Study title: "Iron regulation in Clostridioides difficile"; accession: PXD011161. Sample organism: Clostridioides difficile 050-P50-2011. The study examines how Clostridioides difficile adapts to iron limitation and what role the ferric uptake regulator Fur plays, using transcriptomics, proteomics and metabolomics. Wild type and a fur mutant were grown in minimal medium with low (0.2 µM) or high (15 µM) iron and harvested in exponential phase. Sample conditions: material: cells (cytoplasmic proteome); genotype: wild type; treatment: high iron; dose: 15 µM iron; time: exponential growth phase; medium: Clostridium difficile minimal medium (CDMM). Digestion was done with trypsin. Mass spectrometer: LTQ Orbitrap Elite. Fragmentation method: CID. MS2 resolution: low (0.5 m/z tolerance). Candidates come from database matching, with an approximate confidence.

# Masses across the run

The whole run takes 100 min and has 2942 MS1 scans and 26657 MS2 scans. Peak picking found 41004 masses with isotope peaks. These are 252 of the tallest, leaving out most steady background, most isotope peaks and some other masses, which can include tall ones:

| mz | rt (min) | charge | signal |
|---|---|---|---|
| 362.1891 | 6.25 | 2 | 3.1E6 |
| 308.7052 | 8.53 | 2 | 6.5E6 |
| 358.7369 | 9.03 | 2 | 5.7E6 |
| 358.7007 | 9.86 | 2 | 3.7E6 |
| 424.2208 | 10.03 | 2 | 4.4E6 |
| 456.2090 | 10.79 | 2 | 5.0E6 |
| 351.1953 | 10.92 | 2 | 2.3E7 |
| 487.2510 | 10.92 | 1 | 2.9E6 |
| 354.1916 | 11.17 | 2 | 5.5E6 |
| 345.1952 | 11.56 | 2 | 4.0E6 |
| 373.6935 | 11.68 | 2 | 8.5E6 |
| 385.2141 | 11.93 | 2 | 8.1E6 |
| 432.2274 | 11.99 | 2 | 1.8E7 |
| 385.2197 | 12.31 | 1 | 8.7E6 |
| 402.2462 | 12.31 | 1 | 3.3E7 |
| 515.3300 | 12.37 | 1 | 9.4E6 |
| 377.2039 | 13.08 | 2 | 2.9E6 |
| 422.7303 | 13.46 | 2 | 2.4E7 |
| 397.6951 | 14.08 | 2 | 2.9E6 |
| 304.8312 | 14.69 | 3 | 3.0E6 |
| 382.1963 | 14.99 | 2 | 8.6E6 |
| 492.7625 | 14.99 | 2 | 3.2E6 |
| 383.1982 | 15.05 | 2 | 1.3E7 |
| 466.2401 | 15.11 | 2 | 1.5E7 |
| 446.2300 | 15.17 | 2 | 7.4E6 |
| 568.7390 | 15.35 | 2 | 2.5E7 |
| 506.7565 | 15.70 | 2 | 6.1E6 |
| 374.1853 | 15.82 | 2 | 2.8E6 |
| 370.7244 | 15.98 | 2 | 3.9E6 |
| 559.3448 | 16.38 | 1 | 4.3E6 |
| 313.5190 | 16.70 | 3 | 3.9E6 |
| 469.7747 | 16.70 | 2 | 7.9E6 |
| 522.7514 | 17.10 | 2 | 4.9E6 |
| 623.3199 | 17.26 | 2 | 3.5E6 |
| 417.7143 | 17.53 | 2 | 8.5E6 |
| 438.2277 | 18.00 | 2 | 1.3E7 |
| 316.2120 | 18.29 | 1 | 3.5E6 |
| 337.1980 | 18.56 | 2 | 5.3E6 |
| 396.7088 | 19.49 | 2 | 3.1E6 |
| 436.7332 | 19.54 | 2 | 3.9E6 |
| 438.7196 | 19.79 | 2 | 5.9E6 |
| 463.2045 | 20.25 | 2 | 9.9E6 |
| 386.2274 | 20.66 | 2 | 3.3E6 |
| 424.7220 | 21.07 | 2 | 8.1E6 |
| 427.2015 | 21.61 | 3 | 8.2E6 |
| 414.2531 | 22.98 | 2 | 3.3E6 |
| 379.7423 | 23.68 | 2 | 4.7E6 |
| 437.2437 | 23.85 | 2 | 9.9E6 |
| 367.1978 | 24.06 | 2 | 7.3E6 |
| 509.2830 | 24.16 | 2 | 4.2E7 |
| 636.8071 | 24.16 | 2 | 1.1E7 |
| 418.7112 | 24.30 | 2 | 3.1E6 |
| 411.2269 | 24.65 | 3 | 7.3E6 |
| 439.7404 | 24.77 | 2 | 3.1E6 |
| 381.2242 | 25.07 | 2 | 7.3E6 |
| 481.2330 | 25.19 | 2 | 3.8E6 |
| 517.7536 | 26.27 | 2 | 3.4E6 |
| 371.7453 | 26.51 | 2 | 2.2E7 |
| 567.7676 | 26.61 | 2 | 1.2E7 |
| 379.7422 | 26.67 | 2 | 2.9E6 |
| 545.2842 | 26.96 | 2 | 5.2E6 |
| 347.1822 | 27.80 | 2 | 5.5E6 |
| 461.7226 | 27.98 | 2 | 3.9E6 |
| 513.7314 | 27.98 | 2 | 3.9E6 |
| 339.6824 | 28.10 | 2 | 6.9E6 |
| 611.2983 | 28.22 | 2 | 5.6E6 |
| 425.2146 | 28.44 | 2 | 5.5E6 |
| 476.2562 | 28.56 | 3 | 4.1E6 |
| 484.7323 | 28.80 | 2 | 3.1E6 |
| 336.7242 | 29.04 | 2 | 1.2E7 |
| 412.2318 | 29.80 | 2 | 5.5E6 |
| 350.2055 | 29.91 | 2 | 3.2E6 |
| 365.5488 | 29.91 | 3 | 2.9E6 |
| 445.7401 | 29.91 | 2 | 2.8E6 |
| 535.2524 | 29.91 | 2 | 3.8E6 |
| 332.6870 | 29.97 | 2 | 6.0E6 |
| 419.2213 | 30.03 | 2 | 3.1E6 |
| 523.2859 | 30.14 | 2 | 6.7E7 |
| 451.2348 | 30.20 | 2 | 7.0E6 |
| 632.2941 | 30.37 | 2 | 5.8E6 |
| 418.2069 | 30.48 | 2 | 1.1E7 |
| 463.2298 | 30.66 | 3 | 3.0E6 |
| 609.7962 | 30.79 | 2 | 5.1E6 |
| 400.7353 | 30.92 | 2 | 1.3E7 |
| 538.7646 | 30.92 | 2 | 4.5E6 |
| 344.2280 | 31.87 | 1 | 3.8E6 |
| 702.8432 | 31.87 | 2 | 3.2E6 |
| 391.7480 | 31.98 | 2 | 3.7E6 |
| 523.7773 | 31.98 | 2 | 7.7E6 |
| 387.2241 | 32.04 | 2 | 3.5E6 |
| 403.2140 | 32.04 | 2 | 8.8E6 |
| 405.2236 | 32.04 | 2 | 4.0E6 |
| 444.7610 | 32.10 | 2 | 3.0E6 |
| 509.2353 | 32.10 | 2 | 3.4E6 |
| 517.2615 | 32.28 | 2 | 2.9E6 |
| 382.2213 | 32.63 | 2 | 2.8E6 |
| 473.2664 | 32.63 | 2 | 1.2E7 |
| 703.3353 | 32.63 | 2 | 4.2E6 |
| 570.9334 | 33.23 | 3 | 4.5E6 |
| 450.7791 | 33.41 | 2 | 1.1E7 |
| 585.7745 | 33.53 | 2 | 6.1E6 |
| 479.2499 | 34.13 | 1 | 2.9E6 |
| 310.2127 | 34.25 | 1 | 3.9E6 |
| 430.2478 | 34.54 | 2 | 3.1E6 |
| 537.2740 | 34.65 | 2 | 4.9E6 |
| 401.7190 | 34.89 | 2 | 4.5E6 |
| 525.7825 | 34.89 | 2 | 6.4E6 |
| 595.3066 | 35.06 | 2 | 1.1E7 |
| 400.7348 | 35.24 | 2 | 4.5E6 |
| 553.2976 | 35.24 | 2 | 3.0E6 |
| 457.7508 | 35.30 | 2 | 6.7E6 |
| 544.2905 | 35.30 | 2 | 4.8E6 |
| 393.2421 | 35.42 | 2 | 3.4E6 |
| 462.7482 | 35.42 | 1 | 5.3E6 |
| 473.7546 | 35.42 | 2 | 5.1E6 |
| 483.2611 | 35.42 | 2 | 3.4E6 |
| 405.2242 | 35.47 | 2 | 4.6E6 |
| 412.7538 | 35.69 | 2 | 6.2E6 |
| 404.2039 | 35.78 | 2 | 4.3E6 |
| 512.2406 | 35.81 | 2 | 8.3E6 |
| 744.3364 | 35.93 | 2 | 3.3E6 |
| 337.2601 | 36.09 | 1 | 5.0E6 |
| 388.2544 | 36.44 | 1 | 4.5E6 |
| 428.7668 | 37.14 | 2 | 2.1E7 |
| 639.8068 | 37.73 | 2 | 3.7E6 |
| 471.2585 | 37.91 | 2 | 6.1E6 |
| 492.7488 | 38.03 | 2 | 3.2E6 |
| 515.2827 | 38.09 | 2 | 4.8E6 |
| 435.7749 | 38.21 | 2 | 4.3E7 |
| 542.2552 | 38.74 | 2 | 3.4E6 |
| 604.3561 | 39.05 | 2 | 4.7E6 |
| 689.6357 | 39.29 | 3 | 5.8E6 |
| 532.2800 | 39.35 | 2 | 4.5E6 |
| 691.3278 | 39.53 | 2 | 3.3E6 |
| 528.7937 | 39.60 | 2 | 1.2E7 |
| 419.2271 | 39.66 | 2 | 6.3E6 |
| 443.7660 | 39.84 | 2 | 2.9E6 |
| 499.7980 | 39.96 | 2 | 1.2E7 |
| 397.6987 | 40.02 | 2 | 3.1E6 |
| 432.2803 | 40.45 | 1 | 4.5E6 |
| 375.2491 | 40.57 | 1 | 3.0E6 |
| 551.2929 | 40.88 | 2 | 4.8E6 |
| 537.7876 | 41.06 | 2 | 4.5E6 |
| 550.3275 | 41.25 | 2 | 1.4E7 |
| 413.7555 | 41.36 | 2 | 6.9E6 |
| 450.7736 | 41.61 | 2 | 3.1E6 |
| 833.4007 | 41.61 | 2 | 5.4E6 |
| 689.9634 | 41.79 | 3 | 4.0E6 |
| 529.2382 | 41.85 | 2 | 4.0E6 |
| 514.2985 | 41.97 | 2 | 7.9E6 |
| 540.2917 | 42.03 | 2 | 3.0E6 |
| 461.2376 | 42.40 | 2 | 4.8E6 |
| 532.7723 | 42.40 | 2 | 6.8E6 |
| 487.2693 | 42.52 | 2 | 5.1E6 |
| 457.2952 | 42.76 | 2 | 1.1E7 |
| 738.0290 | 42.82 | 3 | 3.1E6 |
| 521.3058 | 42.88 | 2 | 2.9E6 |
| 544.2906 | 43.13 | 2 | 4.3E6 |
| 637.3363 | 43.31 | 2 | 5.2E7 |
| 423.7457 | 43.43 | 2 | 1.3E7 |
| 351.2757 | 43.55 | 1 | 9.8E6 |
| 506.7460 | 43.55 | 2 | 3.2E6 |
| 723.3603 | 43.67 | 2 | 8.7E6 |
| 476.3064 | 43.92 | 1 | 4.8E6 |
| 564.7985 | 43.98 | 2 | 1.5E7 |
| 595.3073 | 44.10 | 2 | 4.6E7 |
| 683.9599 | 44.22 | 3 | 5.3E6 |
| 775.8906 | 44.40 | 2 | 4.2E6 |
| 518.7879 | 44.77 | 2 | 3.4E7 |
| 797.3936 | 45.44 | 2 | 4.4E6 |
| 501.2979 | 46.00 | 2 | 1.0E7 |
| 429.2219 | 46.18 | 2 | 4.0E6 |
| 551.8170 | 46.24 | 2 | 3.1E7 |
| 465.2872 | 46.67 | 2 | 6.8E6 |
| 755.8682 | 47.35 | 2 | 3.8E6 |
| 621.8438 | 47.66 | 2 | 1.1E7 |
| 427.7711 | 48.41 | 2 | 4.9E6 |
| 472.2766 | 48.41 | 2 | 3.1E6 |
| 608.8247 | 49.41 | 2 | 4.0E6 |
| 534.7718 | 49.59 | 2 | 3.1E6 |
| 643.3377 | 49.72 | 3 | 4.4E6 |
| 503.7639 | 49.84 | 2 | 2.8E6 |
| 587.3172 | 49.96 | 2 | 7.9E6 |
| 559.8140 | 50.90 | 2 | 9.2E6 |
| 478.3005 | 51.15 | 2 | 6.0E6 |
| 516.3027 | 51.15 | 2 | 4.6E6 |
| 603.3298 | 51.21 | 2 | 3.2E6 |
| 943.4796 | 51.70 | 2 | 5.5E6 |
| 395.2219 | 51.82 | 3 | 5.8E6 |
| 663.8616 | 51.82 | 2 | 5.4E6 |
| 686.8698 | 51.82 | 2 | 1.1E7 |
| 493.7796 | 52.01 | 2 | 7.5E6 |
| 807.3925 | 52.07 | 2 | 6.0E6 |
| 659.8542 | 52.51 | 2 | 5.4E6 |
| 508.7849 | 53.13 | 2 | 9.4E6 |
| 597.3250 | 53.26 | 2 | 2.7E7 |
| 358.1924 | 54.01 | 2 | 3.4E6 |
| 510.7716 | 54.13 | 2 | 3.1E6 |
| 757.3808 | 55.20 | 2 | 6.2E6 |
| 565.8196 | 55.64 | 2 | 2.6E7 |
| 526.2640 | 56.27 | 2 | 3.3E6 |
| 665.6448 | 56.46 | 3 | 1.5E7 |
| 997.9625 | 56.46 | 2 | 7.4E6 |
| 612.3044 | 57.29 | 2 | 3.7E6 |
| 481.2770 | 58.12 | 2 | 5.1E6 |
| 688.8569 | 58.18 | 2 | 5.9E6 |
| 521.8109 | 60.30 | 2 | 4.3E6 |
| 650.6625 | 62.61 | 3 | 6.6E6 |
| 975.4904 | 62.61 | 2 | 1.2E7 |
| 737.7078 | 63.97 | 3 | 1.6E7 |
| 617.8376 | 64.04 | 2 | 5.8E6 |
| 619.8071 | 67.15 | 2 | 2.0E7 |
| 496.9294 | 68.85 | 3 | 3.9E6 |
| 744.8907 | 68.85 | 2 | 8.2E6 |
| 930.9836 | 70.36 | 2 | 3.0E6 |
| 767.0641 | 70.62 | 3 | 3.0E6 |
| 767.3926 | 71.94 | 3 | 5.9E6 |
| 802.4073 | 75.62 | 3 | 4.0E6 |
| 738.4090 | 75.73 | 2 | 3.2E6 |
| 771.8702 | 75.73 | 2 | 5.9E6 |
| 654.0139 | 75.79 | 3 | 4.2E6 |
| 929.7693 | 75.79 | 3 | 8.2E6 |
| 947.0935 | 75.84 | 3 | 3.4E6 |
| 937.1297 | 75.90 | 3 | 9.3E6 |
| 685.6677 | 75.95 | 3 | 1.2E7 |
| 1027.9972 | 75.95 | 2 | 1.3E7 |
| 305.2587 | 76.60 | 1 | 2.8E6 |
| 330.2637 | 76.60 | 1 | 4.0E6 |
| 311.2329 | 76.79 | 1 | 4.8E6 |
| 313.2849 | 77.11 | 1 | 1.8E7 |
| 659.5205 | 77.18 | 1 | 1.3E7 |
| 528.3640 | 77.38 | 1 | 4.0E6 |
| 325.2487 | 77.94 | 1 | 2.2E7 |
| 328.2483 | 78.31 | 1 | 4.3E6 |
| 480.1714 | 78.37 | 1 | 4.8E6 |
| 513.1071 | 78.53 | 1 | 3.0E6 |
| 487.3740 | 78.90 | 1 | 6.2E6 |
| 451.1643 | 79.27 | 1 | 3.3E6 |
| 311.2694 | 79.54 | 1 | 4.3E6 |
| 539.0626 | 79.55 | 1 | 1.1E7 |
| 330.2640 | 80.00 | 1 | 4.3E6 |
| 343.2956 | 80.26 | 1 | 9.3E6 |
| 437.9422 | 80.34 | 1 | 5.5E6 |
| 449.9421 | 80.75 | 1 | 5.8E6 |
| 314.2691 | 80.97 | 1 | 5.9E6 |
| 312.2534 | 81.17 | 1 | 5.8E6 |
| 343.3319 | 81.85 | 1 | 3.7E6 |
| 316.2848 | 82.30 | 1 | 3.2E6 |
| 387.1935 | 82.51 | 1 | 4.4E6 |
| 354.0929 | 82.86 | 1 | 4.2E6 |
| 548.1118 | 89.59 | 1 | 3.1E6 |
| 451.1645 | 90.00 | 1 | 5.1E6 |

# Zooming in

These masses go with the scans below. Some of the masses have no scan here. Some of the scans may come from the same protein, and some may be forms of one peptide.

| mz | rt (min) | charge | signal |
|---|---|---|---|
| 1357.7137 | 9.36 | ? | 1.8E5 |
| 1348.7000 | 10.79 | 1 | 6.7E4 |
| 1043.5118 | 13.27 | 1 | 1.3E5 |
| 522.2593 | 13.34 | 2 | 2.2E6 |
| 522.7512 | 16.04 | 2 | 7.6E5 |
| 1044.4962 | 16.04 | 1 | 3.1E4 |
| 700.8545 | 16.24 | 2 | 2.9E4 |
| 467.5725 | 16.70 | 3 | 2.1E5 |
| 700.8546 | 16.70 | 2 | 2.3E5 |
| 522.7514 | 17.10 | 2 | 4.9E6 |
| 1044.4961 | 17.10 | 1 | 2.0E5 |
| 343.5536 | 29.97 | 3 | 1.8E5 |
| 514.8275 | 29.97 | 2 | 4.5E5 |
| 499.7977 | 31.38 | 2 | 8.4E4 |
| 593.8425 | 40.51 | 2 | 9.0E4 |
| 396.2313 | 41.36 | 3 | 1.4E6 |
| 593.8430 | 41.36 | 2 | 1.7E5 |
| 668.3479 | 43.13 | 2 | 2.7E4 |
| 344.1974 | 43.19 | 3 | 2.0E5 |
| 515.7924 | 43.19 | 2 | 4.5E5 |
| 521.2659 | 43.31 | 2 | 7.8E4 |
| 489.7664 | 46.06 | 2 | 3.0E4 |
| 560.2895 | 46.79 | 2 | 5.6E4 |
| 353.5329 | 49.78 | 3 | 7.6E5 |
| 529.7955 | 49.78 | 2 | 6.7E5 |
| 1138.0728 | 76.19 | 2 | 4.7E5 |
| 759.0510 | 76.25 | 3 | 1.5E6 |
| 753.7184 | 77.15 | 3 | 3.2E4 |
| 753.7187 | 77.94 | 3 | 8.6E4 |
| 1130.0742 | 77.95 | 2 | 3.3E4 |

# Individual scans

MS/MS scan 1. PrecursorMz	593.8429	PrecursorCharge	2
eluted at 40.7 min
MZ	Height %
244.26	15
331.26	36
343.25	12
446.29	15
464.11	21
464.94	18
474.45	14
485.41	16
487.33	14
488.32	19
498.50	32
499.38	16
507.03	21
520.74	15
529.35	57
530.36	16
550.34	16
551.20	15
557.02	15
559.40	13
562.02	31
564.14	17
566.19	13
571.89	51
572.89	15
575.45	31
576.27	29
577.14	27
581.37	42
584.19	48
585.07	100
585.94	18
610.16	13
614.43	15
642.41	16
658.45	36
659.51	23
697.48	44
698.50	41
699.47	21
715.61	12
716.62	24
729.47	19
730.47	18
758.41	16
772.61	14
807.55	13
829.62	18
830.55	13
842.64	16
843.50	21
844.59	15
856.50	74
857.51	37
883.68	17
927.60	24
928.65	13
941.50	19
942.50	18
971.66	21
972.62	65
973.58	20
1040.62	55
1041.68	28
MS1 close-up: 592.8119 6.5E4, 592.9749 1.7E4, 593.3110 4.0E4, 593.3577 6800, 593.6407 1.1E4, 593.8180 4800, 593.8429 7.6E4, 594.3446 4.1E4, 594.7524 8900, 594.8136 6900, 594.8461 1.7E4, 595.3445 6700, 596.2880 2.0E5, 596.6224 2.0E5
Best hit: RKEDLVDALK
Estimated confidence: 98%
Close rivals: -
Source protein: PTS system mannose-specific EIID component (manZ_5, A0A031WBE3)
Explained peaks:
ion	m/z
y3	331.26
y4	446.29
y6	658.45
b4	529.35
b5	642.41
b7	856.50
b8	927.60
b9	1040.62
a5	614.43
p-H2O²⁺	585.07
b4+i	530.36
b7+i	857.51
b8+i	928.65
b9+i	1041.68

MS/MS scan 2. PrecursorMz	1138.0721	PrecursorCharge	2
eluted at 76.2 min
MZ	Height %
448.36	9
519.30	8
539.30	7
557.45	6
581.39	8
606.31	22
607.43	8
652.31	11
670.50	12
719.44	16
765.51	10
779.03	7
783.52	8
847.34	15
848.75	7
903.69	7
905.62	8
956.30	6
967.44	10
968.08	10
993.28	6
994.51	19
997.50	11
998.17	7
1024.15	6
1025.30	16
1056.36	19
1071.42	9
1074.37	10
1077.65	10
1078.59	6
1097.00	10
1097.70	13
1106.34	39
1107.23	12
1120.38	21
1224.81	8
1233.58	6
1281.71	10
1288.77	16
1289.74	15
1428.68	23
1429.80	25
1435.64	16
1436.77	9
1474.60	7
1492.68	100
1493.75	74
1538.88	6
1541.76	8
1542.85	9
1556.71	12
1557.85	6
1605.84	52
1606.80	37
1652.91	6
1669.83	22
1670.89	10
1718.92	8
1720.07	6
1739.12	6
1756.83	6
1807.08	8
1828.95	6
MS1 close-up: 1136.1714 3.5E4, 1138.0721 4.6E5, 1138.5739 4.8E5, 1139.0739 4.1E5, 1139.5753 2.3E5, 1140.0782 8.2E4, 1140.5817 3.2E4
Best hit: IIDGASILGM[Dioxidation]FMM[Oxidation]GALSATTVK
Estimated confidence: 55%
Close rivals: IIDGASILGMFM[Dioxidation]M[Oxidation]GALSATTVK 35%
The site of the modification is ambiguous.
Source protein: PTS system mannose-specific EIID component (manZ_5, A0A031WBE3)
Explained peaks (top candidate):
ion	m/z
y4	448.36
y5	519.30
y6	606.31
y7	719.44
y9	847.34
y10	994.51
y13	1435.64
y14	1492.68
y15	1605.84
y16	1718.92
y17²⁺	903.69
y19²⁺	967.44
y20²⁺	1025.30
b6	557.45
b7	670.50
b8	783.52
b12	1281.71
b13	1428.68
b15	1556.71
b16	1669.83
b17	1756.83
y14-H2O	1474.60
b6-H2O	539.30
b7-H2O	652.31
b8-H2O	765.51
y6+i	607.43
b13+i	1429.80
y13+i	1436.77
y14+i	1493.75
b15+i	1557.85
y15+i	1606.80
b16+i	1670.89
y16+i	1720.07

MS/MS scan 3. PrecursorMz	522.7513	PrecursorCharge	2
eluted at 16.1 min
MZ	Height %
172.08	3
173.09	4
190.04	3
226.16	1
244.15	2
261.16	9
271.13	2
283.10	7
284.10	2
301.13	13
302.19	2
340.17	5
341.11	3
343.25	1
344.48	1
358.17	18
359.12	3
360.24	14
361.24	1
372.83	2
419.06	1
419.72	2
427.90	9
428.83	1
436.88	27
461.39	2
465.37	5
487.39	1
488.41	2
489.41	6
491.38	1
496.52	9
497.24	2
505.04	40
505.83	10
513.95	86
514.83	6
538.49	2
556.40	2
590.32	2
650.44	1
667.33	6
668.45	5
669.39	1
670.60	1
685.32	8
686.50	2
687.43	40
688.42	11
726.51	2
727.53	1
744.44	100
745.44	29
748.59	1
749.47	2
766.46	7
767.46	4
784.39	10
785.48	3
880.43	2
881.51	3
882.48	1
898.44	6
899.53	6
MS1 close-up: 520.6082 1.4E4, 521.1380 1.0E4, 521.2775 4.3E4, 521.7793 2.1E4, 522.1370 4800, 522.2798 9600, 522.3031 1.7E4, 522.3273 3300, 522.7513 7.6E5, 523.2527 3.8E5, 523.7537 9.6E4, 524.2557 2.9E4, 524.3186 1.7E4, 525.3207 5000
Best hit: N[Deamidated]GQGPTEVNK
Estimated confidence: 98%
Close rivals: -
Source protein: PTS system mannose-specific EIID component (manZ_5, A0A031WBE3)
Explained peaks:
ion	m/z
y2	261.16
y3	360.24
y4	489.41
y5	590.32
y6	687.43
y7	744.44
y8²⁺	436.88
y9²⁺	465.37
b2	173.09
b3	301.13
b4	358.17
b6	556.40
b7	685.32
b8	784.39
b9	898.44
y2-NH3	244.15
y7-H2O	726.51
y8-H2O²⁺	427.90
b3-H2O	283.10
b4-H2O	340.17
b7-H2O	667.33
b8-H2O	766.46
b9-H2O	880.43
b9-NH3	881.51
p-H2O²⁺	513.95
b4+i	359.12
y3+i	361.24
b7+i	686.50
y6+i	688.42
y7-H2O+i	727.53
y7+i	745.44
b8+i	785.48
b9-NH3+i	882.48

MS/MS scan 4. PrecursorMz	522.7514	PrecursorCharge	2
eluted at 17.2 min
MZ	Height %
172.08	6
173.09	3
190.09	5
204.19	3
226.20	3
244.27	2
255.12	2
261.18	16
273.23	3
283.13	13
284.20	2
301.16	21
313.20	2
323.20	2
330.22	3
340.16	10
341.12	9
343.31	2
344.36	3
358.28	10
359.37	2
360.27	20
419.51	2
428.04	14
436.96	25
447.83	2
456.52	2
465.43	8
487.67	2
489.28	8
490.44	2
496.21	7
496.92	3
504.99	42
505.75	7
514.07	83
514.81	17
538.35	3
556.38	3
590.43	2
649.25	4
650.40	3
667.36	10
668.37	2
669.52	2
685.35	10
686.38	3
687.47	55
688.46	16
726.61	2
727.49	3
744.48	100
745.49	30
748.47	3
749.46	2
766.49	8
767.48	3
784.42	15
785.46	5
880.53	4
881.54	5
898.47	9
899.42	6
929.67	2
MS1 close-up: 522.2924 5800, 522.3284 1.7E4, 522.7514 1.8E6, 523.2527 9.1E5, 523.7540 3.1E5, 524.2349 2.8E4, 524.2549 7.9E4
The same precursor as scan 3. The peaks in common include scan 3's y2, y3, y4, y5, y6, y7, y8²⁺ and y9²⁺.
Best hit: N[Deamidated]GQGPTEVNK
Estimated confidence: 98%
Close rivals: -
Source protein: PTS system mannose-specific EIID component (manZ_5, A0A031WBE3)
Explained peaks:
ion	m/z
y2	261.18
y3	360.27
y4	489.28
y5	590.43
y6	687.47
y6²⁺	344.36
y7	744.48
y8²⁺	436.96
y9	929.67
y9²⁺	465.43
b2	173.09
b3	301.16
b4	358.28
b6	556.38
b7	685.35
b8	784.42
b9	898.47
y2-NH3	244.27
y7-NH3	727.49
b3-H2O	283.13
b4-H2O	340.16
b6-H2O	538.35
b7-H2O	667.36
b8-H2O	766.49
b9-H2O	880.53
a3	273.23
a4	330.22
p-H2O²⁺	514.07
b4+i	359.37
y4+i	490.44
b7+i	686.38
y6+i	688.46
y7+i	745.49
b8+i	785.46
b9+i	899.42

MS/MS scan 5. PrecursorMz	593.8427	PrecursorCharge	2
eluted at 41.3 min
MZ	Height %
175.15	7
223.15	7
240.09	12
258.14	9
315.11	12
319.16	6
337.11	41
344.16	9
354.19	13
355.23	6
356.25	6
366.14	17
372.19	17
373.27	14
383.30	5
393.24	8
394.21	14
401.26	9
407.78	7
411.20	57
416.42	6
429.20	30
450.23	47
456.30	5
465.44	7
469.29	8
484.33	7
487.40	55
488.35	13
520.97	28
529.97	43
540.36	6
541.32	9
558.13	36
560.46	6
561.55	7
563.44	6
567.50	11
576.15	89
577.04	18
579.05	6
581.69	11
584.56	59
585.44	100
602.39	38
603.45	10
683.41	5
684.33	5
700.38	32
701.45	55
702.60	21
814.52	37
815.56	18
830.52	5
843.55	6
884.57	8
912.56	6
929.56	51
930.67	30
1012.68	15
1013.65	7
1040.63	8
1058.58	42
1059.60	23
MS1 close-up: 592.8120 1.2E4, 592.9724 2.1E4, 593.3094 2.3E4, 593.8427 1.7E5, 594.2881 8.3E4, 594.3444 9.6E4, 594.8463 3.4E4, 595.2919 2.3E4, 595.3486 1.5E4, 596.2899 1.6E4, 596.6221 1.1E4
Best hit: KEDLVDALKR
Estimated confidence: 99%
Close rivals: -
Source protein: PTS system mannose-specific EIID component (manZ_5, A0A031WBE3)
Explained peaks:
ion	m/z
y1	175.15
y3	416.42
y4	487.40
y5	602.39
y6	701.45
y7	814.52
y7²⁺	407.78
y8	929.56
y8²⁺	465.44
y9	1058.58
y9²⁺	529.97
b2	258.14
b6	700.38
b8	884.57
b9	1012.68
y8-NH3	912.56
y8-H2O²⁺	456.30
y9-H2O	1040.63
y9-H2O²⁺	520.97
b2-H2O	240.09
b4-NH3	469.29
p-H2O²⁺	584.56
y4+i	488.35
y5+i	603.45
y6+i	702.60
y7+i	815.56
y8+i	930.67
b9+i	1013.65
y9+i	1059.60

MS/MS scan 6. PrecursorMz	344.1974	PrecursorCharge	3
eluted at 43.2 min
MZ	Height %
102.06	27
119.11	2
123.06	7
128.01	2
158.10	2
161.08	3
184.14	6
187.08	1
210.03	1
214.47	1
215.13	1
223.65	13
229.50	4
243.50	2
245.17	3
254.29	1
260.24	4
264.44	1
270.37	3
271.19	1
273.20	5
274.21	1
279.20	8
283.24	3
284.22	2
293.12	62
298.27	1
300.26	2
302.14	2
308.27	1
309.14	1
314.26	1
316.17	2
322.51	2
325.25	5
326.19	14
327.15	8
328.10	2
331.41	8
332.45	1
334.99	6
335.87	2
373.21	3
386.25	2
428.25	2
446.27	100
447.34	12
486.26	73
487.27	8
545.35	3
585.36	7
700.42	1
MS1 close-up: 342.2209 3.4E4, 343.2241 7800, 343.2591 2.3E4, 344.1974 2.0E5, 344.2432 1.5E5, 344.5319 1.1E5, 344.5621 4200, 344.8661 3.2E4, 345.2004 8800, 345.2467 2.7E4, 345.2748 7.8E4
Against scan 5, the neutral mass is about 156.10 Da lighter. Shared peaks include that scan's b6. Shifted by that mass: scan 5's y3 to 260.24 (y2 here), y4 to 331.41 (y3 here), y5 to 446.27 (y4 here), y6 to 545.35 (y5 here).
Best hit: KEDLVDALK
Estimated confidence: 99%
Close rivals: -
Source protein: PTS system mannose-specific EIID component (manZ_5, A0A031WBE3)
Explained peaks:
ion	m/z
y2	260.24
y3	331.41
y4	446.27
y4²⁺	223.65
y5	545.35
y5²⁺	273.20
b3	373.21
b4	486.26
b5	585.36
b5²⁺	293.12
b6	700.42
y4+i	447.34
b4+i	487.27

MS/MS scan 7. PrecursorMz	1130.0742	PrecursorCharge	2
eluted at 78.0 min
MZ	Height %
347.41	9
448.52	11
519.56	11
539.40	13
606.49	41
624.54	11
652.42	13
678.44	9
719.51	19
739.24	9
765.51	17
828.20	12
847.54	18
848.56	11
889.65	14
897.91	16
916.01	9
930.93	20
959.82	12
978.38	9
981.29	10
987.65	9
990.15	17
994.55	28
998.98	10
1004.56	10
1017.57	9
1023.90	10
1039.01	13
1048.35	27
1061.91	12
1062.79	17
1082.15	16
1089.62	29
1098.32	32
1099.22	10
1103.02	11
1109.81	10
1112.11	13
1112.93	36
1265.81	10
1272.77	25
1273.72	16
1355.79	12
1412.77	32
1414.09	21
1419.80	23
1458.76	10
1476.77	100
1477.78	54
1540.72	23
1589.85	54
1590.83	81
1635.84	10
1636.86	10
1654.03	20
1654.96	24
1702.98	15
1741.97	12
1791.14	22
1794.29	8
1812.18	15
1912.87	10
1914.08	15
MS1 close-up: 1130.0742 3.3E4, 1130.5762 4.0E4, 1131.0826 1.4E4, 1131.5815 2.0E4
Best hit: IIDGASILGM[Oxidation]FMM[Oxidation]GALSATTVK
Estimated confidence: 90%
Close rivals: IIDGASILGM[Oxidation]FM[Oxidation]MGALSATTVK 10%
The site of the modification is ambiguous.
Source protein: PTS system mannose-specific EIID component (manZ_5, A0A031WBE3)
Explained peaks (top candidate):
ion	m/z
y3	347.41
y6	606.49
y7	719.51
y9	847.54
y10	994.55
y12	1272.77
y13	1419.80
y14	1476.77
y15	1589.85
y16	1702.98
y19²⁺	959.82
b10	987.65
b12	1265.81
b13	1412.77
b15	1540.72
b19	1912.87
y14-H2O	1458.76
b6-H2O	539.40
b7-H2O	652.42
b8-H2O	765.51
b16-H2O	1635.84
y9+i	848.56
y12+i	1273.72
y14+i	1477.78
b16-H2O+i	1636.86

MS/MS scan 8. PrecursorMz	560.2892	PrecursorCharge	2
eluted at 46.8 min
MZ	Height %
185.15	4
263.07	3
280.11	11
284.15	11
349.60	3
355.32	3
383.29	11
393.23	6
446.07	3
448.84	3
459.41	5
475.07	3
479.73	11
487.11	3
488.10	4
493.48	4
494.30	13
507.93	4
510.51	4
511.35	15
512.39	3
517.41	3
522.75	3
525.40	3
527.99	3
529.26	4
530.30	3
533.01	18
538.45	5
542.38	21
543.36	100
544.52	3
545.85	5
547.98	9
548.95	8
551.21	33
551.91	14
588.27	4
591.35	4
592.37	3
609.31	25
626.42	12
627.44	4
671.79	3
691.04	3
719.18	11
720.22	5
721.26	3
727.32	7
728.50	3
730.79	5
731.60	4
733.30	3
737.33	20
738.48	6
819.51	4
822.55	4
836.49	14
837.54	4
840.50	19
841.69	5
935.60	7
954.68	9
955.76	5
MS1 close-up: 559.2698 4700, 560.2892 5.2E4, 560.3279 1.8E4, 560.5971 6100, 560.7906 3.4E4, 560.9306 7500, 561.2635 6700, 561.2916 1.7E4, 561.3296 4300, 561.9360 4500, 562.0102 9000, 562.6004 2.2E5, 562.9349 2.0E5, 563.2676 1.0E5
Best hit: AIVVQDTLNM[Oxidation]
Estimated confidence: 99%
Close rivals: -
Source protein: PTS system mannose-specific EIID component (manZ_5, A0A031WBE3)
Explained peaks:
ion	m/z
y2	280.11
y3	393.23
y4	494.30
y5	609.31
y6	737.33
y7	836.49
b2	185.15
b3	284.15
b4	383.29
b5	511.35
b6	626.42
b8	840.50
b9	954.68
y2-NH3	263.07
y5-H2O	591.35
b8-H2O	822.55
a4	355.32
p-H2O²⁺	551.21
b5+i	512.39
b6+i	627.44
y6+i	738.48
y7+i	837.54
b8+i	841.69
b9+i	955.76

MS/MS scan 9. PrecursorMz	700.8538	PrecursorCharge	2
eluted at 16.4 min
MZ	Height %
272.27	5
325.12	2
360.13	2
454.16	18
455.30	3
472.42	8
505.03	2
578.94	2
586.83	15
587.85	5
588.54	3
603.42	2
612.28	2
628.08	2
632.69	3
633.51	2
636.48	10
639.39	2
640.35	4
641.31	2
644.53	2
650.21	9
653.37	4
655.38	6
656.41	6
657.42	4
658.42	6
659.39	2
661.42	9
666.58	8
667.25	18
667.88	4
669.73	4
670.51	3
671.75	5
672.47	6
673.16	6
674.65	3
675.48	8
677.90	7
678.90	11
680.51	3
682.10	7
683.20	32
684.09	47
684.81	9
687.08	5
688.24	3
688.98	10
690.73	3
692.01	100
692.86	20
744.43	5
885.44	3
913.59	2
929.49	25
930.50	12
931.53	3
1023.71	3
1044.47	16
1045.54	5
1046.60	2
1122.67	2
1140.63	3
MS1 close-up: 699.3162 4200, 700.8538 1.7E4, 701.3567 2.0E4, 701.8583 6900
Relative to scan 4, the neutral mass is about 356.20 Da heavier. The peaks in common include scan 4's y3, y7 and y9. Shifted by that mass: scan 4's b8 to 1140.63 (b11 here).
Best hit: EVKN[Deamidated]GQGPTEVNK
Estimated confidence: 99%
Close rivals: -
Source protein: PTS system mannose-specific EIID component (manZ_5, A0A031WBE3)
Explained peaks:
ion	m/z
y3	360.13
y7	744.43
y9	929.49
y10	1044.47
y11²⁺	586.83
y12²⁺	636.48
b11	1140.63
b4-H2O	454.16
b6-H2O	639.39
b6-NH3	640.35
b11-H2O	1122.67
p-H2O²⁺	692.01
b6-NH3+i	641.31
y9+i	930.50
y10+i	1045.54

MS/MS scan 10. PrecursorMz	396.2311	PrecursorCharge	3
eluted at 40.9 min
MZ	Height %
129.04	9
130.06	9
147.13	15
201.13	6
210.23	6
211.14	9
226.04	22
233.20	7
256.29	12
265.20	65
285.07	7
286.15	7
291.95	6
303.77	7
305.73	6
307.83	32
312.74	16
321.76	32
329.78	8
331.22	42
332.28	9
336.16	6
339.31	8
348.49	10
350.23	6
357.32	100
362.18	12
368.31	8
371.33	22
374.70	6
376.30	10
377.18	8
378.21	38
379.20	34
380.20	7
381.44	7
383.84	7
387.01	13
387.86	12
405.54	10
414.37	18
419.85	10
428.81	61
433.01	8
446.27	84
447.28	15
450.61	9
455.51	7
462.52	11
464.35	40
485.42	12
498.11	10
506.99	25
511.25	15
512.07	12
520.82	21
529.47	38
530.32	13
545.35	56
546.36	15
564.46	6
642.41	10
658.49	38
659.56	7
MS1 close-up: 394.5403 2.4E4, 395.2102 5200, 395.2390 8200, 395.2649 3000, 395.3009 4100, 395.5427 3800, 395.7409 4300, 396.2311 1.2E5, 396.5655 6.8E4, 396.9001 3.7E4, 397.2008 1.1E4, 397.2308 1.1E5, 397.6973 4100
The same neutral mass as scan 1, at another charge and at about the same time. Shared peaks include that scan's b5, y3, y4 and y6.
Best hit: RKEDLVDALK
Estimated confidence: 99%
Close rivals: -
Source protein: PTS system mannose-specific EIID component (manZ_5, A0A031WBE3)
Explained peaks:
ion	m/z
y1	147.13
y3	331.22
y4	446.27
y5	545.35
y6	658.49
y6²⁺	329.78
b2	285.07
b3	414.37
b4²⁺	265.20
b5	642.41
b5²⁺	321.76
b6²⁺	371.33
b7²⁺	428.81
b8²⁺	464.35
b9²⁺	520.82
b4-H2O	511.25
b5-H2O²⁺	312.74
b6-H2O²⁺	362.18
b7-H2O²⁺	419.85
a1 or y1-H2O	129.04
y4+i	447.28
y5+i	546.36
y6+i	659.56

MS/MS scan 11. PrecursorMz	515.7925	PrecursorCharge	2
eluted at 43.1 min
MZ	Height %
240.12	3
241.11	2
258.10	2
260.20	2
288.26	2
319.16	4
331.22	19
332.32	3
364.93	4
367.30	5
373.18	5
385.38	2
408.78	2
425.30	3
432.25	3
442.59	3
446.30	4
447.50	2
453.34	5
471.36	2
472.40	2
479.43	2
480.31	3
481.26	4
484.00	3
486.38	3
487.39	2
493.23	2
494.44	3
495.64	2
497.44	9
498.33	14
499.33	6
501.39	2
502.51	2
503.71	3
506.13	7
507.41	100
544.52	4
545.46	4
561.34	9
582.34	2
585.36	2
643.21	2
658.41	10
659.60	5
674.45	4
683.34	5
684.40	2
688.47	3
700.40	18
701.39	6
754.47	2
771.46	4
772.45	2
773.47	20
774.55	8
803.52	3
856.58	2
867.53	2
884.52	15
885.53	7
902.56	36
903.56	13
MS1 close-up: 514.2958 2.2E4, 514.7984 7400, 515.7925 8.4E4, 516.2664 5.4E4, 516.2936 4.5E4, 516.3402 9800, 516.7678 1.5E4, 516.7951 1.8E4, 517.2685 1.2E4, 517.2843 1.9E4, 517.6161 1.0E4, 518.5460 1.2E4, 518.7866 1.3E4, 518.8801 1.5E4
Same neutral mass as scan 6, at another charge and at about the same time. Shared peaks include scan 6's b3, b4, b5, b6, y2, y3 and y4.
Best hit: KEDLVDALK
Estimated confidence: 99%
Close rivals: -
Source protein: PTS system mannose-specific EIID component (manZ_5, A0A031WBE3)
Explained peaks:
ion	m/z
y2	260.20
y3	331.22
y4	446.30
y6	658.41
y7	773.47
y8	902.56
b2	258.10
b3	373.18
b4	486.38
b5	585.36
b6	700.40
b7	771.46
b8	884.52
b2-H2O	240.12
b6-NH3	683.34
b7-NH3	754.47
y6+i	659.60
b6-NH3+i	684.40
b6+i	701.39
b7+i	772.45
y7+i	774.55
y8+i	903.56

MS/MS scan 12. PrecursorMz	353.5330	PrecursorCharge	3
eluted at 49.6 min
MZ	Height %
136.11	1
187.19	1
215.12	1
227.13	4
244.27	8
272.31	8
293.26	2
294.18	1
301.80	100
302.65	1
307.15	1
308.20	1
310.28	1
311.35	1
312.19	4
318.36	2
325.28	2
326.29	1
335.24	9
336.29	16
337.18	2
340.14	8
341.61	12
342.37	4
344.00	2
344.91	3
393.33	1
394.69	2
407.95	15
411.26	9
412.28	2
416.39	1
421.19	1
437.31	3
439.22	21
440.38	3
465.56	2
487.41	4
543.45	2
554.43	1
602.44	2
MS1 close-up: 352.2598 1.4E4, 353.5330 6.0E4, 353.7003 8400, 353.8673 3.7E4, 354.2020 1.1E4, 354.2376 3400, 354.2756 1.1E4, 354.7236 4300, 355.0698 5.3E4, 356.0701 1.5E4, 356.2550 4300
Compared with scan 5, this peptide measures about 128.09 Da lighter. Shared peaks include that scan's y4, y5 and y7²⁺.
Best hit: EDLVDALKR
Estimated confidence: 99%
Close rivals: -
Source protein: PTS system mannose-specific EIID component (manZ_5, A0A031WBE3)
Explained peaks:
ion	m/z
y4	487.41
y4²⁺	244.27
y5	602.44
y5²⁺	301.80
y7²⁺	407.95
y7³⁺	272.31
b2-H2O	227.13
b3-H2O	340.14
b4-H2O	439.22
b4-H2O+i	440.38

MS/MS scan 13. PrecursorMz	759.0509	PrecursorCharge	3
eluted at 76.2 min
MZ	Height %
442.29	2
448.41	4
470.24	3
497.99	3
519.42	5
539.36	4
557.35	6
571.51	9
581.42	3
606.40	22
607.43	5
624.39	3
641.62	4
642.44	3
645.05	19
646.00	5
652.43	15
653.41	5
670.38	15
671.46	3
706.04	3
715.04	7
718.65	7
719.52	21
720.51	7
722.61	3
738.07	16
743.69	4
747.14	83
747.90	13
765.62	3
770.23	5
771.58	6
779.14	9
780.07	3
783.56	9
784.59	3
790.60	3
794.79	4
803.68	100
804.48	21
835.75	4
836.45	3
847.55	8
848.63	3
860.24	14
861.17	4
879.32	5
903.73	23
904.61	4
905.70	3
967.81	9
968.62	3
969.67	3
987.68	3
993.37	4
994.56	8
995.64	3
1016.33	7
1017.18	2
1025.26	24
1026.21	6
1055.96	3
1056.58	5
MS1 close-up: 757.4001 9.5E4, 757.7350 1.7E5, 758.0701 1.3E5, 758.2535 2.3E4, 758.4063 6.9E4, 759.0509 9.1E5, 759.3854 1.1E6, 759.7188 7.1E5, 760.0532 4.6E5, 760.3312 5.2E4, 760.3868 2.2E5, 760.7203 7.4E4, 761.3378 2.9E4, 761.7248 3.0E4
Best hit: IIDGASILGM[Oxidation]FMM[Dioxidation]GALSATTVK
Estimated confidence: 45%
Close rivals: IIDGASILGM[Oxidation]FM[Dioxidation]MGALSATTVK 35%; IIDGASILGMFM[Dioxidation]M[Oxidation]GALSATTVK 10%
The site of the modification is ambiguous.
Source protein: PTS system mannose-specific EIID component (manZ_5, A0A031WBE3)
Explained peaks (top candidate):
ion	m/z
y4	448.41
y5	519.42
y6	606.40
y7	719.52
y8	790.60
y9	847.55
y11²⁺	571.51
y12²⁺	645.05
y14²⁺	747.14
y15²⁺	803.68
y16²⁺	860.24
y17²⁺	903.73
y19²⁺	967.81
y20²⁺	1025.26
b5	470.24
b6	557.35
b7	670.38
b8	783.56
b15²⁺	779.14
y14-H2O²⁺	738.07
b6-H2O	539.36
b7-H2O	652.43
y6+i	607.43
b7-H2O+i	653.41
b7+i	671.46
y7+i	720.51
b8+i	784.59
y9+i	848.63

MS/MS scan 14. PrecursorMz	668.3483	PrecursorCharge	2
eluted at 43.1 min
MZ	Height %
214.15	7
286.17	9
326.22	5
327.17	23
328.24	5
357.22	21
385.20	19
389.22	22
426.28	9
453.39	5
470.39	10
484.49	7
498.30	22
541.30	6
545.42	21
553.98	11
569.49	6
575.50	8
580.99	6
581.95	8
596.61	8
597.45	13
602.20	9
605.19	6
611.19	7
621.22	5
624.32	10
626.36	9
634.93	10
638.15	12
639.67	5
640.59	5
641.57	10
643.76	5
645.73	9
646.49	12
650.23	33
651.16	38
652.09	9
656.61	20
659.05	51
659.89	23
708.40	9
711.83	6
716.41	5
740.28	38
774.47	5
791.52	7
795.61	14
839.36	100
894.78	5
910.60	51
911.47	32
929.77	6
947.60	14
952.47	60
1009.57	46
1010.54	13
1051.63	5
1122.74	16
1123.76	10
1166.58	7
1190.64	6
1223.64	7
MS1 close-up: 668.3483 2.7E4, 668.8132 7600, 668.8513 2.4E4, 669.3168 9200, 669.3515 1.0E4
Best hit: VNIVDSYGVNQK
Estimated confidence: 99%
Close rivals: -
Source protein: histidine kinase (saeS, A0AB74R274)
Explained peaks:
ion	m/z
y3	389.22
y5	545.42
y6	708.40
y7	795.61
y8	910.60
y9	1009.57
y10	1122.74
b2	214.15
b3	327.17
b4	426.28
b5	541.30
b7	791.52
b9	947.60
y4-H2O	470.39
b7-NH3	774.47
b9-H2O	929.77
p-H2O²⁺	659.05
y8+i	911.47
y9+i	1010.54
y10+i	1123.76

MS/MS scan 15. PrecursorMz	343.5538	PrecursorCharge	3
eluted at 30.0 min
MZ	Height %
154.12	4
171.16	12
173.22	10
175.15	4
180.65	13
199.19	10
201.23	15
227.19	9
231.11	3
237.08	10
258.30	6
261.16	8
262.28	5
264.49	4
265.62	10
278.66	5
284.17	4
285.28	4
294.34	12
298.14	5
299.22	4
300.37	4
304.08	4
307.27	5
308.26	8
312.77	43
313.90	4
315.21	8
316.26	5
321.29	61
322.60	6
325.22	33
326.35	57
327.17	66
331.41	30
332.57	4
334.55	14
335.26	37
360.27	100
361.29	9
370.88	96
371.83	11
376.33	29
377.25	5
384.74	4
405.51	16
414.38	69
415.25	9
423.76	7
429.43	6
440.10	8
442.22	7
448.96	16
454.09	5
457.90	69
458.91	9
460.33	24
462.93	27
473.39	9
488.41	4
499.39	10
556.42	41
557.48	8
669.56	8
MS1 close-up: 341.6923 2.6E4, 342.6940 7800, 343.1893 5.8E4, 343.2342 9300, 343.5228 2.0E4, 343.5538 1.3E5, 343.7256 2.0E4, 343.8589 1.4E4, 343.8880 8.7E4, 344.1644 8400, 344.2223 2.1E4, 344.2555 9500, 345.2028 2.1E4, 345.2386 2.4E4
Best hit: KILSGGIVNK
Estimated confidence: 90%
Close rivals: -
Source protein: PTS system mannose-specific EIID component (manZ_5, A0A031WBE3)
Explained peaks:
ion	m/z
y2	261.16
y3	360.27
y3²⁺	180.65
y4	473.39
y5²⁺	265.62
y6²⁺	294.34
b5	499.39
b6	556.42
b6²⁺	278.66
b7	669.56
b7²⁺	335.26
b7-H2O²⁺	326.35
a3	327.17
y3+i	361.29
b6+i	557.48

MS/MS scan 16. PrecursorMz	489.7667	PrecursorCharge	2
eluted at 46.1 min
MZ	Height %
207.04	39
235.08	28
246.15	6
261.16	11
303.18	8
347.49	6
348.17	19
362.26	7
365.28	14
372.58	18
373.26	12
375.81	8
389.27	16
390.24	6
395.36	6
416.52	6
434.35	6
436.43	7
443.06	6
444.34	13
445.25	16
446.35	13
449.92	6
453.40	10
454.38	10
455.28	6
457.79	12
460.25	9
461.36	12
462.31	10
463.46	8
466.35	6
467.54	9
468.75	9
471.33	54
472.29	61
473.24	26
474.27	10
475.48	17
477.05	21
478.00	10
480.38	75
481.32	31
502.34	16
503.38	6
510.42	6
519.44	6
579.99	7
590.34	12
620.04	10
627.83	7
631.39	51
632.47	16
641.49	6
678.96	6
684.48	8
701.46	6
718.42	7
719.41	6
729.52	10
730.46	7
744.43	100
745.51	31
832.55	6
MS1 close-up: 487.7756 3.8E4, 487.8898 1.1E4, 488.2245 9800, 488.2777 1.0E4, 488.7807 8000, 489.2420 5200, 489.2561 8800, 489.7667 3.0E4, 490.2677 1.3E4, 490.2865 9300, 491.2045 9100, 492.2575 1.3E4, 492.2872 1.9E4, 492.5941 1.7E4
Best hit: SFIELQGGK
Estimated confidence: 99%
Close rivals: -
Source protein: histidine kinase (saeS, A0AB74R274)
Explained peaks:
ion	m/z
y3	261.16
y4	389.27
y5	502.34
y6	631.39
y7	744.43
b2	235.08
b3	348.17
b5	590.34
b6	718.42
b8	832.55
b6-NH3	701.46
a2	207.04
p-H2O²⁺	480.38
y4+i	390.24
y5+i	503.38
y6+i	632.47
y7+i	745.51

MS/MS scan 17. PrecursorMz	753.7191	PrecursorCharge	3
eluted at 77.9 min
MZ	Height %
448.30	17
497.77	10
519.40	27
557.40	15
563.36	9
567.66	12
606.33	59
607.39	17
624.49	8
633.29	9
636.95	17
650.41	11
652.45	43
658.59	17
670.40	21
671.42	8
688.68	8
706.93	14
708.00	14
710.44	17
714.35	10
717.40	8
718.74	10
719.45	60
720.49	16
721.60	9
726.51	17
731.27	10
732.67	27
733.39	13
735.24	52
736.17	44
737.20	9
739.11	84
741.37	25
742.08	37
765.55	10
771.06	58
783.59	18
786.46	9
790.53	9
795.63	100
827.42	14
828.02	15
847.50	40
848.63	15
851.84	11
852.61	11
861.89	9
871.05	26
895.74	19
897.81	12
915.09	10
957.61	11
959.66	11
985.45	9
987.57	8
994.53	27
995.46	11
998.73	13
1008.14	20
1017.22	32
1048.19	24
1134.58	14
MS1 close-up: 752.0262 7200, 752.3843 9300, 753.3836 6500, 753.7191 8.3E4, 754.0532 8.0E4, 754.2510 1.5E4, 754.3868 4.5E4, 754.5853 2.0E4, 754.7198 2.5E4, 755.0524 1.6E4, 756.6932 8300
The same neutral mass as scan 7, at another charge and at about the same time. The peaks in common include scan 7's b10, y6, y7, y9, y10 and y19²⁺.
Best hit: IIDGASILGM[Oxidation]FMM[Oxidation]GALSATTVK
Estimated confidence: 98%
Close rivals: -
Source protein: PTS system mannose-specific EIID component (manZ_5, A0A031WBE3)
Explained peaks:
ion	m/z
y4	448.30
y5	519.40
y6	606.33
y7	719.45
y8	790.53
y9	847.50
y10	994.53
y11²⁺	563.36
y12²⁺	636.95
y13²⁺	710.44
y14²⁺	739.11
y15²⁺	795.63
y17²⁺	895.74
y19²⁺	959.66
y20²⁺	1017.22
b6	557.40
b7	670.40
b10	987.57
b11	1134.58
b12²⁺	633.29
b13²⁺	706.93
b14²⁺	735.24
b15²⁺	771.06
b16²⁺	827.42
b17²⁺	871.05
b7-H2O	652.45
y6+i	607.39
b7+i	671.42
y7+i	720.49
y9+i	848.63
y10+i	995.46

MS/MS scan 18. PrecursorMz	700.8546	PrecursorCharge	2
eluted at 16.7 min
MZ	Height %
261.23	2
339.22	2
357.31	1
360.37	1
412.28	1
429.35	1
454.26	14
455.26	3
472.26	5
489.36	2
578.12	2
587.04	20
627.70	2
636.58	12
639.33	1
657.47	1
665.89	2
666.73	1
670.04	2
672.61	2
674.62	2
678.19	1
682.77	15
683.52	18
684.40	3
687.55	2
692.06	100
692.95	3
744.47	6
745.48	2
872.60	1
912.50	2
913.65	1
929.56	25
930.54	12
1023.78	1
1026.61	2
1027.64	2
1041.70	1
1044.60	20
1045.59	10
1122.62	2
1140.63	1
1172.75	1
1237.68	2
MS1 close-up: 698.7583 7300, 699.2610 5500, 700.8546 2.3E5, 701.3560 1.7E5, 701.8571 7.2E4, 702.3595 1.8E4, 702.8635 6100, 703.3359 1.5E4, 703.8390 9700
The same precursor as scan 9 and at about the same time. Shared peaks include scan 9's b11, y7, y9, y10, y11²⁺ and y12²⁺.
Best hit: EVKN[Deamidated]GQGPTEVNK
Estimated confidence: 99%
Close rivals: -
Source protein: PTS system mannose-specific EIID component (manZ_5, A0A031WBE3)
Explained peaks:
ion	m/z
y2	261.23
y4	489.36
y7	744.47
y9	929.56
y10	1044.60
y11²⁺	587.04
y12²⁺	636.58
b11	1140.63
y11-H2O²⁺	578.12
b4-H2O	454.26
p-H2O²⁺	692.06
y7+i	745.48
y9+i	930.54
y10+i	1045.59

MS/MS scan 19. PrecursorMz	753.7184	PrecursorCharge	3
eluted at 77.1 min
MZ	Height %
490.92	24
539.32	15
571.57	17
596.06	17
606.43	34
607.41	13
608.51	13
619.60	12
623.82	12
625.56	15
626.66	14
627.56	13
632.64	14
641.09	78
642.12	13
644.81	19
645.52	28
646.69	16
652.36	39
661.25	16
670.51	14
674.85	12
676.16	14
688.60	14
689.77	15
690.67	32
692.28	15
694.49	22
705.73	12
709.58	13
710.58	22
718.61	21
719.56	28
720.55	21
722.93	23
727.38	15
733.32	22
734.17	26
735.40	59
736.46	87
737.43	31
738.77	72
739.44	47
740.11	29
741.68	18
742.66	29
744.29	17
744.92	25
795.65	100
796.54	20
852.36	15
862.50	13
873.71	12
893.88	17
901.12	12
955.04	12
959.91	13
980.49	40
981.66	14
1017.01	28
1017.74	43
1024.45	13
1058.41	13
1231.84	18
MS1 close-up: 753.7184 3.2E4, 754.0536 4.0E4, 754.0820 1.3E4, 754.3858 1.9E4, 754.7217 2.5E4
Best hit: IIDGASILGM[Oxidation]FM[Oxidation]MGALSATTVK
Estimated confidence: 45%
Close rivals: IIDGASILGMFM[Oxidation]M[Oxidation]GALSATTVK 35%; IIDGASILGM[Oxidation]FMM[Oxidation]GALSATTVK 10%
The site of the modification is ambiguous.
Source protein: PTS system mannose-specific EIID component (manZ_5, A0A031WBE3)
Explained peaks (top candidate):
ion	m/z
y6	606.43
y7	719.56
y13²⁺	710.58
y14²⁺	738.77
y15²⁺	795.65
y20²⁺	1017.01
b7	670.51
b12²⁺	641.09
b14²⁺	735.40
b6-H2O	539.32
b7-H2O	652.36
y6+i	607.41

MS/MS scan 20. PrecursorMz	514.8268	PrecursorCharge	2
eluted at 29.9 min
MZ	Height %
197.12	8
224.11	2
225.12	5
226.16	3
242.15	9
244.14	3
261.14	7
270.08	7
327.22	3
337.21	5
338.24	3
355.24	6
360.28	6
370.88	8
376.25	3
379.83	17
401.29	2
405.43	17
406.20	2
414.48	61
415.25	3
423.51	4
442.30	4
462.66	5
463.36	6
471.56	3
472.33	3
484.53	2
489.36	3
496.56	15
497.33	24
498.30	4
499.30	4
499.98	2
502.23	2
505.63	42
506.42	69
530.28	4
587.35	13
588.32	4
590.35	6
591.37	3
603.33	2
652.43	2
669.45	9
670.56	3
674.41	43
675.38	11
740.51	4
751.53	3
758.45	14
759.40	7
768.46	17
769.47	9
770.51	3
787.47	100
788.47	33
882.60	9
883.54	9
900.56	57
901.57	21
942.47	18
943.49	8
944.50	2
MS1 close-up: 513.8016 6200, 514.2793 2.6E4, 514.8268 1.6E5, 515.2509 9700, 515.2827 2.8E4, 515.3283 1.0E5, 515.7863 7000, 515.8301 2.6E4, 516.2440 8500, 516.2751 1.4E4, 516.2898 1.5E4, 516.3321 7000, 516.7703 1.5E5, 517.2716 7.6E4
The same neutral mass as scan 15, in a different charge state and at about the same time. The peaks in common include that scan's b7, y2 and y3.
Best hit: KILSGGIVNK
Estimated confidence: 99%
Close rivals: -
Source protein: PTS system mannose-specific EIID component (manZ_5, A0A031WBE3)
Explained peaks:
ion	m/z
y2	261.14
y3	360.28
y5	530.28
y6	587.35
y7	674.41
y8	787.47
y9	900.56
b2	242.15
b3	355.24
b4	442.30
b7	669.45
b8	768.46
b9	882.60
y2-NH3	244.14
y9-NH3	883.54
b2-H2O	224.11
b2-NH3	225.12
b3-H2O	337.21
b7-NH3	652.43
b8-NH3	751.53
a3	327.22
a8	740.51
p-H2O²⁺	505.63
y6+i	588.32
b7+i	670.56
y7+i	675.38
y8+i	788.47
y9+i	901.57

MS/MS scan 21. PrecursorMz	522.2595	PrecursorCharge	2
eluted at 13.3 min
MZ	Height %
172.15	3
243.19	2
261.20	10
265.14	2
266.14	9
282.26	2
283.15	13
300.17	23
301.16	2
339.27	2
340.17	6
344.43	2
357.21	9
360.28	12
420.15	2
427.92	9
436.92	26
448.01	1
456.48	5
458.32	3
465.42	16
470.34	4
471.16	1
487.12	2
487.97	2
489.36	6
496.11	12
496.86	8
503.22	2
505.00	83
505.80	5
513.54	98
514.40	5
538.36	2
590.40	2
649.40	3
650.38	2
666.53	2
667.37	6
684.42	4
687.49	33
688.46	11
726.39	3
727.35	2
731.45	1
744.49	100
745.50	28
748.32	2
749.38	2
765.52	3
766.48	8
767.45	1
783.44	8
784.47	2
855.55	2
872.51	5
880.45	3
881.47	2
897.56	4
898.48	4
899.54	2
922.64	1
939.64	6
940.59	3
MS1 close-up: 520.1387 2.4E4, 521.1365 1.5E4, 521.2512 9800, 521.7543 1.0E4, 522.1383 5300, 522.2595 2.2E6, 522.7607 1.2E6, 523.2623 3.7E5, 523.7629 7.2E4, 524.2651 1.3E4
Compared with scan 3, the neutral mass is about 0.98 Da lighter. Recurring here: that scan's y2, y3, y4, y5, y6, y7, y8²⁺ and y9²⁺.
Best hit: NGQGPTEVNK
Estimated confidence: 99%
Close rivals: -
Source protein: PTS system mannose-specific EIID component (manZ_5, A0A031WBE3)
Explained peaks:
ion	m/z
y2	261.20
y3	360.28
y4	489.36
y5	590.40
y6	687.49
y7	744.49
y8	872.51
y8²⁺	436.92
y9²⁺	465.42
b2	172.15
b3	300.17
b4	357.21
b7	684.42
b8	783.44
b9	897.56
y7-H2O	726.39
y8-NH3	855.55
y8-H2O²⁺	427.92
b3-NH3	283.15
b4-NH3	340.17
b6-NH3	538.36
b7-NH3	667.37
b8-H2O	765.52
b8-NH3	766.48
b9-NH3	880.45
p-H2O²⁺	513.54
y6+i	688.46
y7+i	745.50
b8-NH3+i	767.45
b8+i	784.47
b9-NH3+i	881.47

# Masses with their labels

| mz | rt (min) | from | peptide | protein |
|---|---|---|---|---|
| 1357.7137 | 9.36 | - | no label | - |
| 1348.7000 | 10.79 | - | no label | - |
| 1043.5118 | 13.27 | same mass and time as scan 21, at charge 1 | NGQGPTEVNK | PTS system mannose-specific EIID component (A0A031WBE3) |
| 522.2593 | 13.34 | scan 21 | NGQGPTEVNK | PTS system mannose-specific EIID component (A0A031WBE3) |
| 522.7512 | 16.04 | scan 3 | N[Deamidated]GQGPTEVNK | PTS system mannose-specific EIID component (A0A031WBE3) |
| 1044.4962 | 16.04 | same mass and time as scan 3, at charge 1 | N[Deamidated]GQGPTEVNK | PTS system mannose-specific EIID component (A0A031WBE3) |
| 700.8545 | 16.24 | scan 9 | EVKN[Deamidated]GQGPTEVNK | PTS system mannose-specific EIID component (A0A031WBE3) |
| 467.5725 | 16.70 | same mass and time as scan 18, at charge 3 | EVKN[Deamidated]GQGPTEVNK | PTS system mannose-specific EIID component (A0A031WBE3) |
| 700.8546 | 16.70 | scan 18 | EVKN[Deamidated]GQGPTEVNK | PTS system mannose-specific EIID component (A0A031WBE3) |
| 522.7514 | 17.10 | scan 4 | N[Deamidated]GQGPTEVNK | PTS system mannose-specific EIID component (A0A031WBE3) |
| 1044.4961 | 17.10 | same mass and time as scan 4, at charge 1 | N[Deamidated]GQGPTEVNK | PTS system mannose-specific EIID component (A0A031WBE3) |
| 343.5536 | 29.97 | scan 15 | KILSGGIVNK | PTS system mannose-specific EIID component (A0A031WBE3) |
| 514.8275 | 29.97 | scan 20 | KILSGGIVNK | PTS system mannose-specific EIID component (A0A031WBE3) |
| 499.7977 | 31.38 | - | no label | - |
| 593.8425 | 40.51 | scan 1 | RKEDLVDALK | PTS system mannose-specific EIID component (A0A031WBE3) |
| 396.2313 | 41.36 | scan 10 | RKEDLVDALK | PTS system mannose-specific EIID component (A0A031WBE3) |
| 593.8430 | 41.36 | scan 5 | KEDLVDALKR | PTS system mannose-specific EIID component (A0A031WBE3) |
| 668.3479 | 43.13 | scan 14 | VNIVDSYGVNQK | saeS |
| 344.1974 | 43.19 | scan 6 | KEDLVDALK | PTS system mannose-specific EIID component (A0A031WBE3) |
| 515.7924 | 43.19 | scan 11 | KEDLVDALK | PTS system mannose-specific EIID component (A0A031WBE3) |
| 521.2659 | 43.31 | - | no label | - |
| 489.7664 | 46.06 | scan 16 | SFIELQGGK | saeS |
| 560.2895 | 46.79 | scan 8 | AIVVQDTLNM[Oxidation] | PTS system mannose-specific EIID component (A0A031WBE3) |
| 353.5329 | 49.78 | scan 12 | EDLVDALKR | PTS system mannose-specific EIID component (A0A031WBE3) |
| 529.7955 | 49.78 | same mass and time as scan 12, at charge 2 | EDLVDALKR | PTS system mannose-specific EIID component (A0A031WBE3) |
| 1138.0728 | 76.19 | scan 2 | IIDGASILGM[Dioxidation]FMM[Oxidation]GALSATTVK (site uncertain) | PTS system mannose-specific EIID component (A0A031WBE3) |
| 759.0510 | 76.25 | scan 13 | IIDGASILGM[Oxidation]FMM[Dioxidation]GALSATTVK (site uncertain) | PTS system mannose-specific EIID component (A0A031WBE3) |
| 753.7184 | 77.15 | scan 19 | IIDGASILGM[Oxidation]FM[Oxidation]MGALSATTVK (site uncertain) | PTS system mannose-specific EIID component (A0A031WBE3) |
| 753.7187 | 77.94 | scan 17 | IIDGASILGM[Oxidation]FMM[Oxidation]GALSATTVK | PTS system mannose-specific EIID component (A0A031WBE3) |
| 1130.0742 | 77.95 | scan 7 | IIDGASILGM[Oxidation]FMM[Oxidation]GALSATTVK (site uncertain) | PTS system mannose-specific EIID component (A0A031WBE3) |

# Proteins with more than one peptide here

- Scans 1, 2, 3, 4, 5, 6, 7, 8, 9, 10, 11, 12, 13, 15, 17, 18, 19, 20 and 21: 9 peptides of PTS system mannose-specific EIID component (manZ_5, A0A031WBE3). These scans cover residues 8-20, 68-78, 189-220 and 233-242 of its 287 residues.
- Scans 14 and 16: 2 peptides of histidine kinase (saeS, A0AB74R274). These scans cover residues 212-223 and 751-759 of its 778 residues.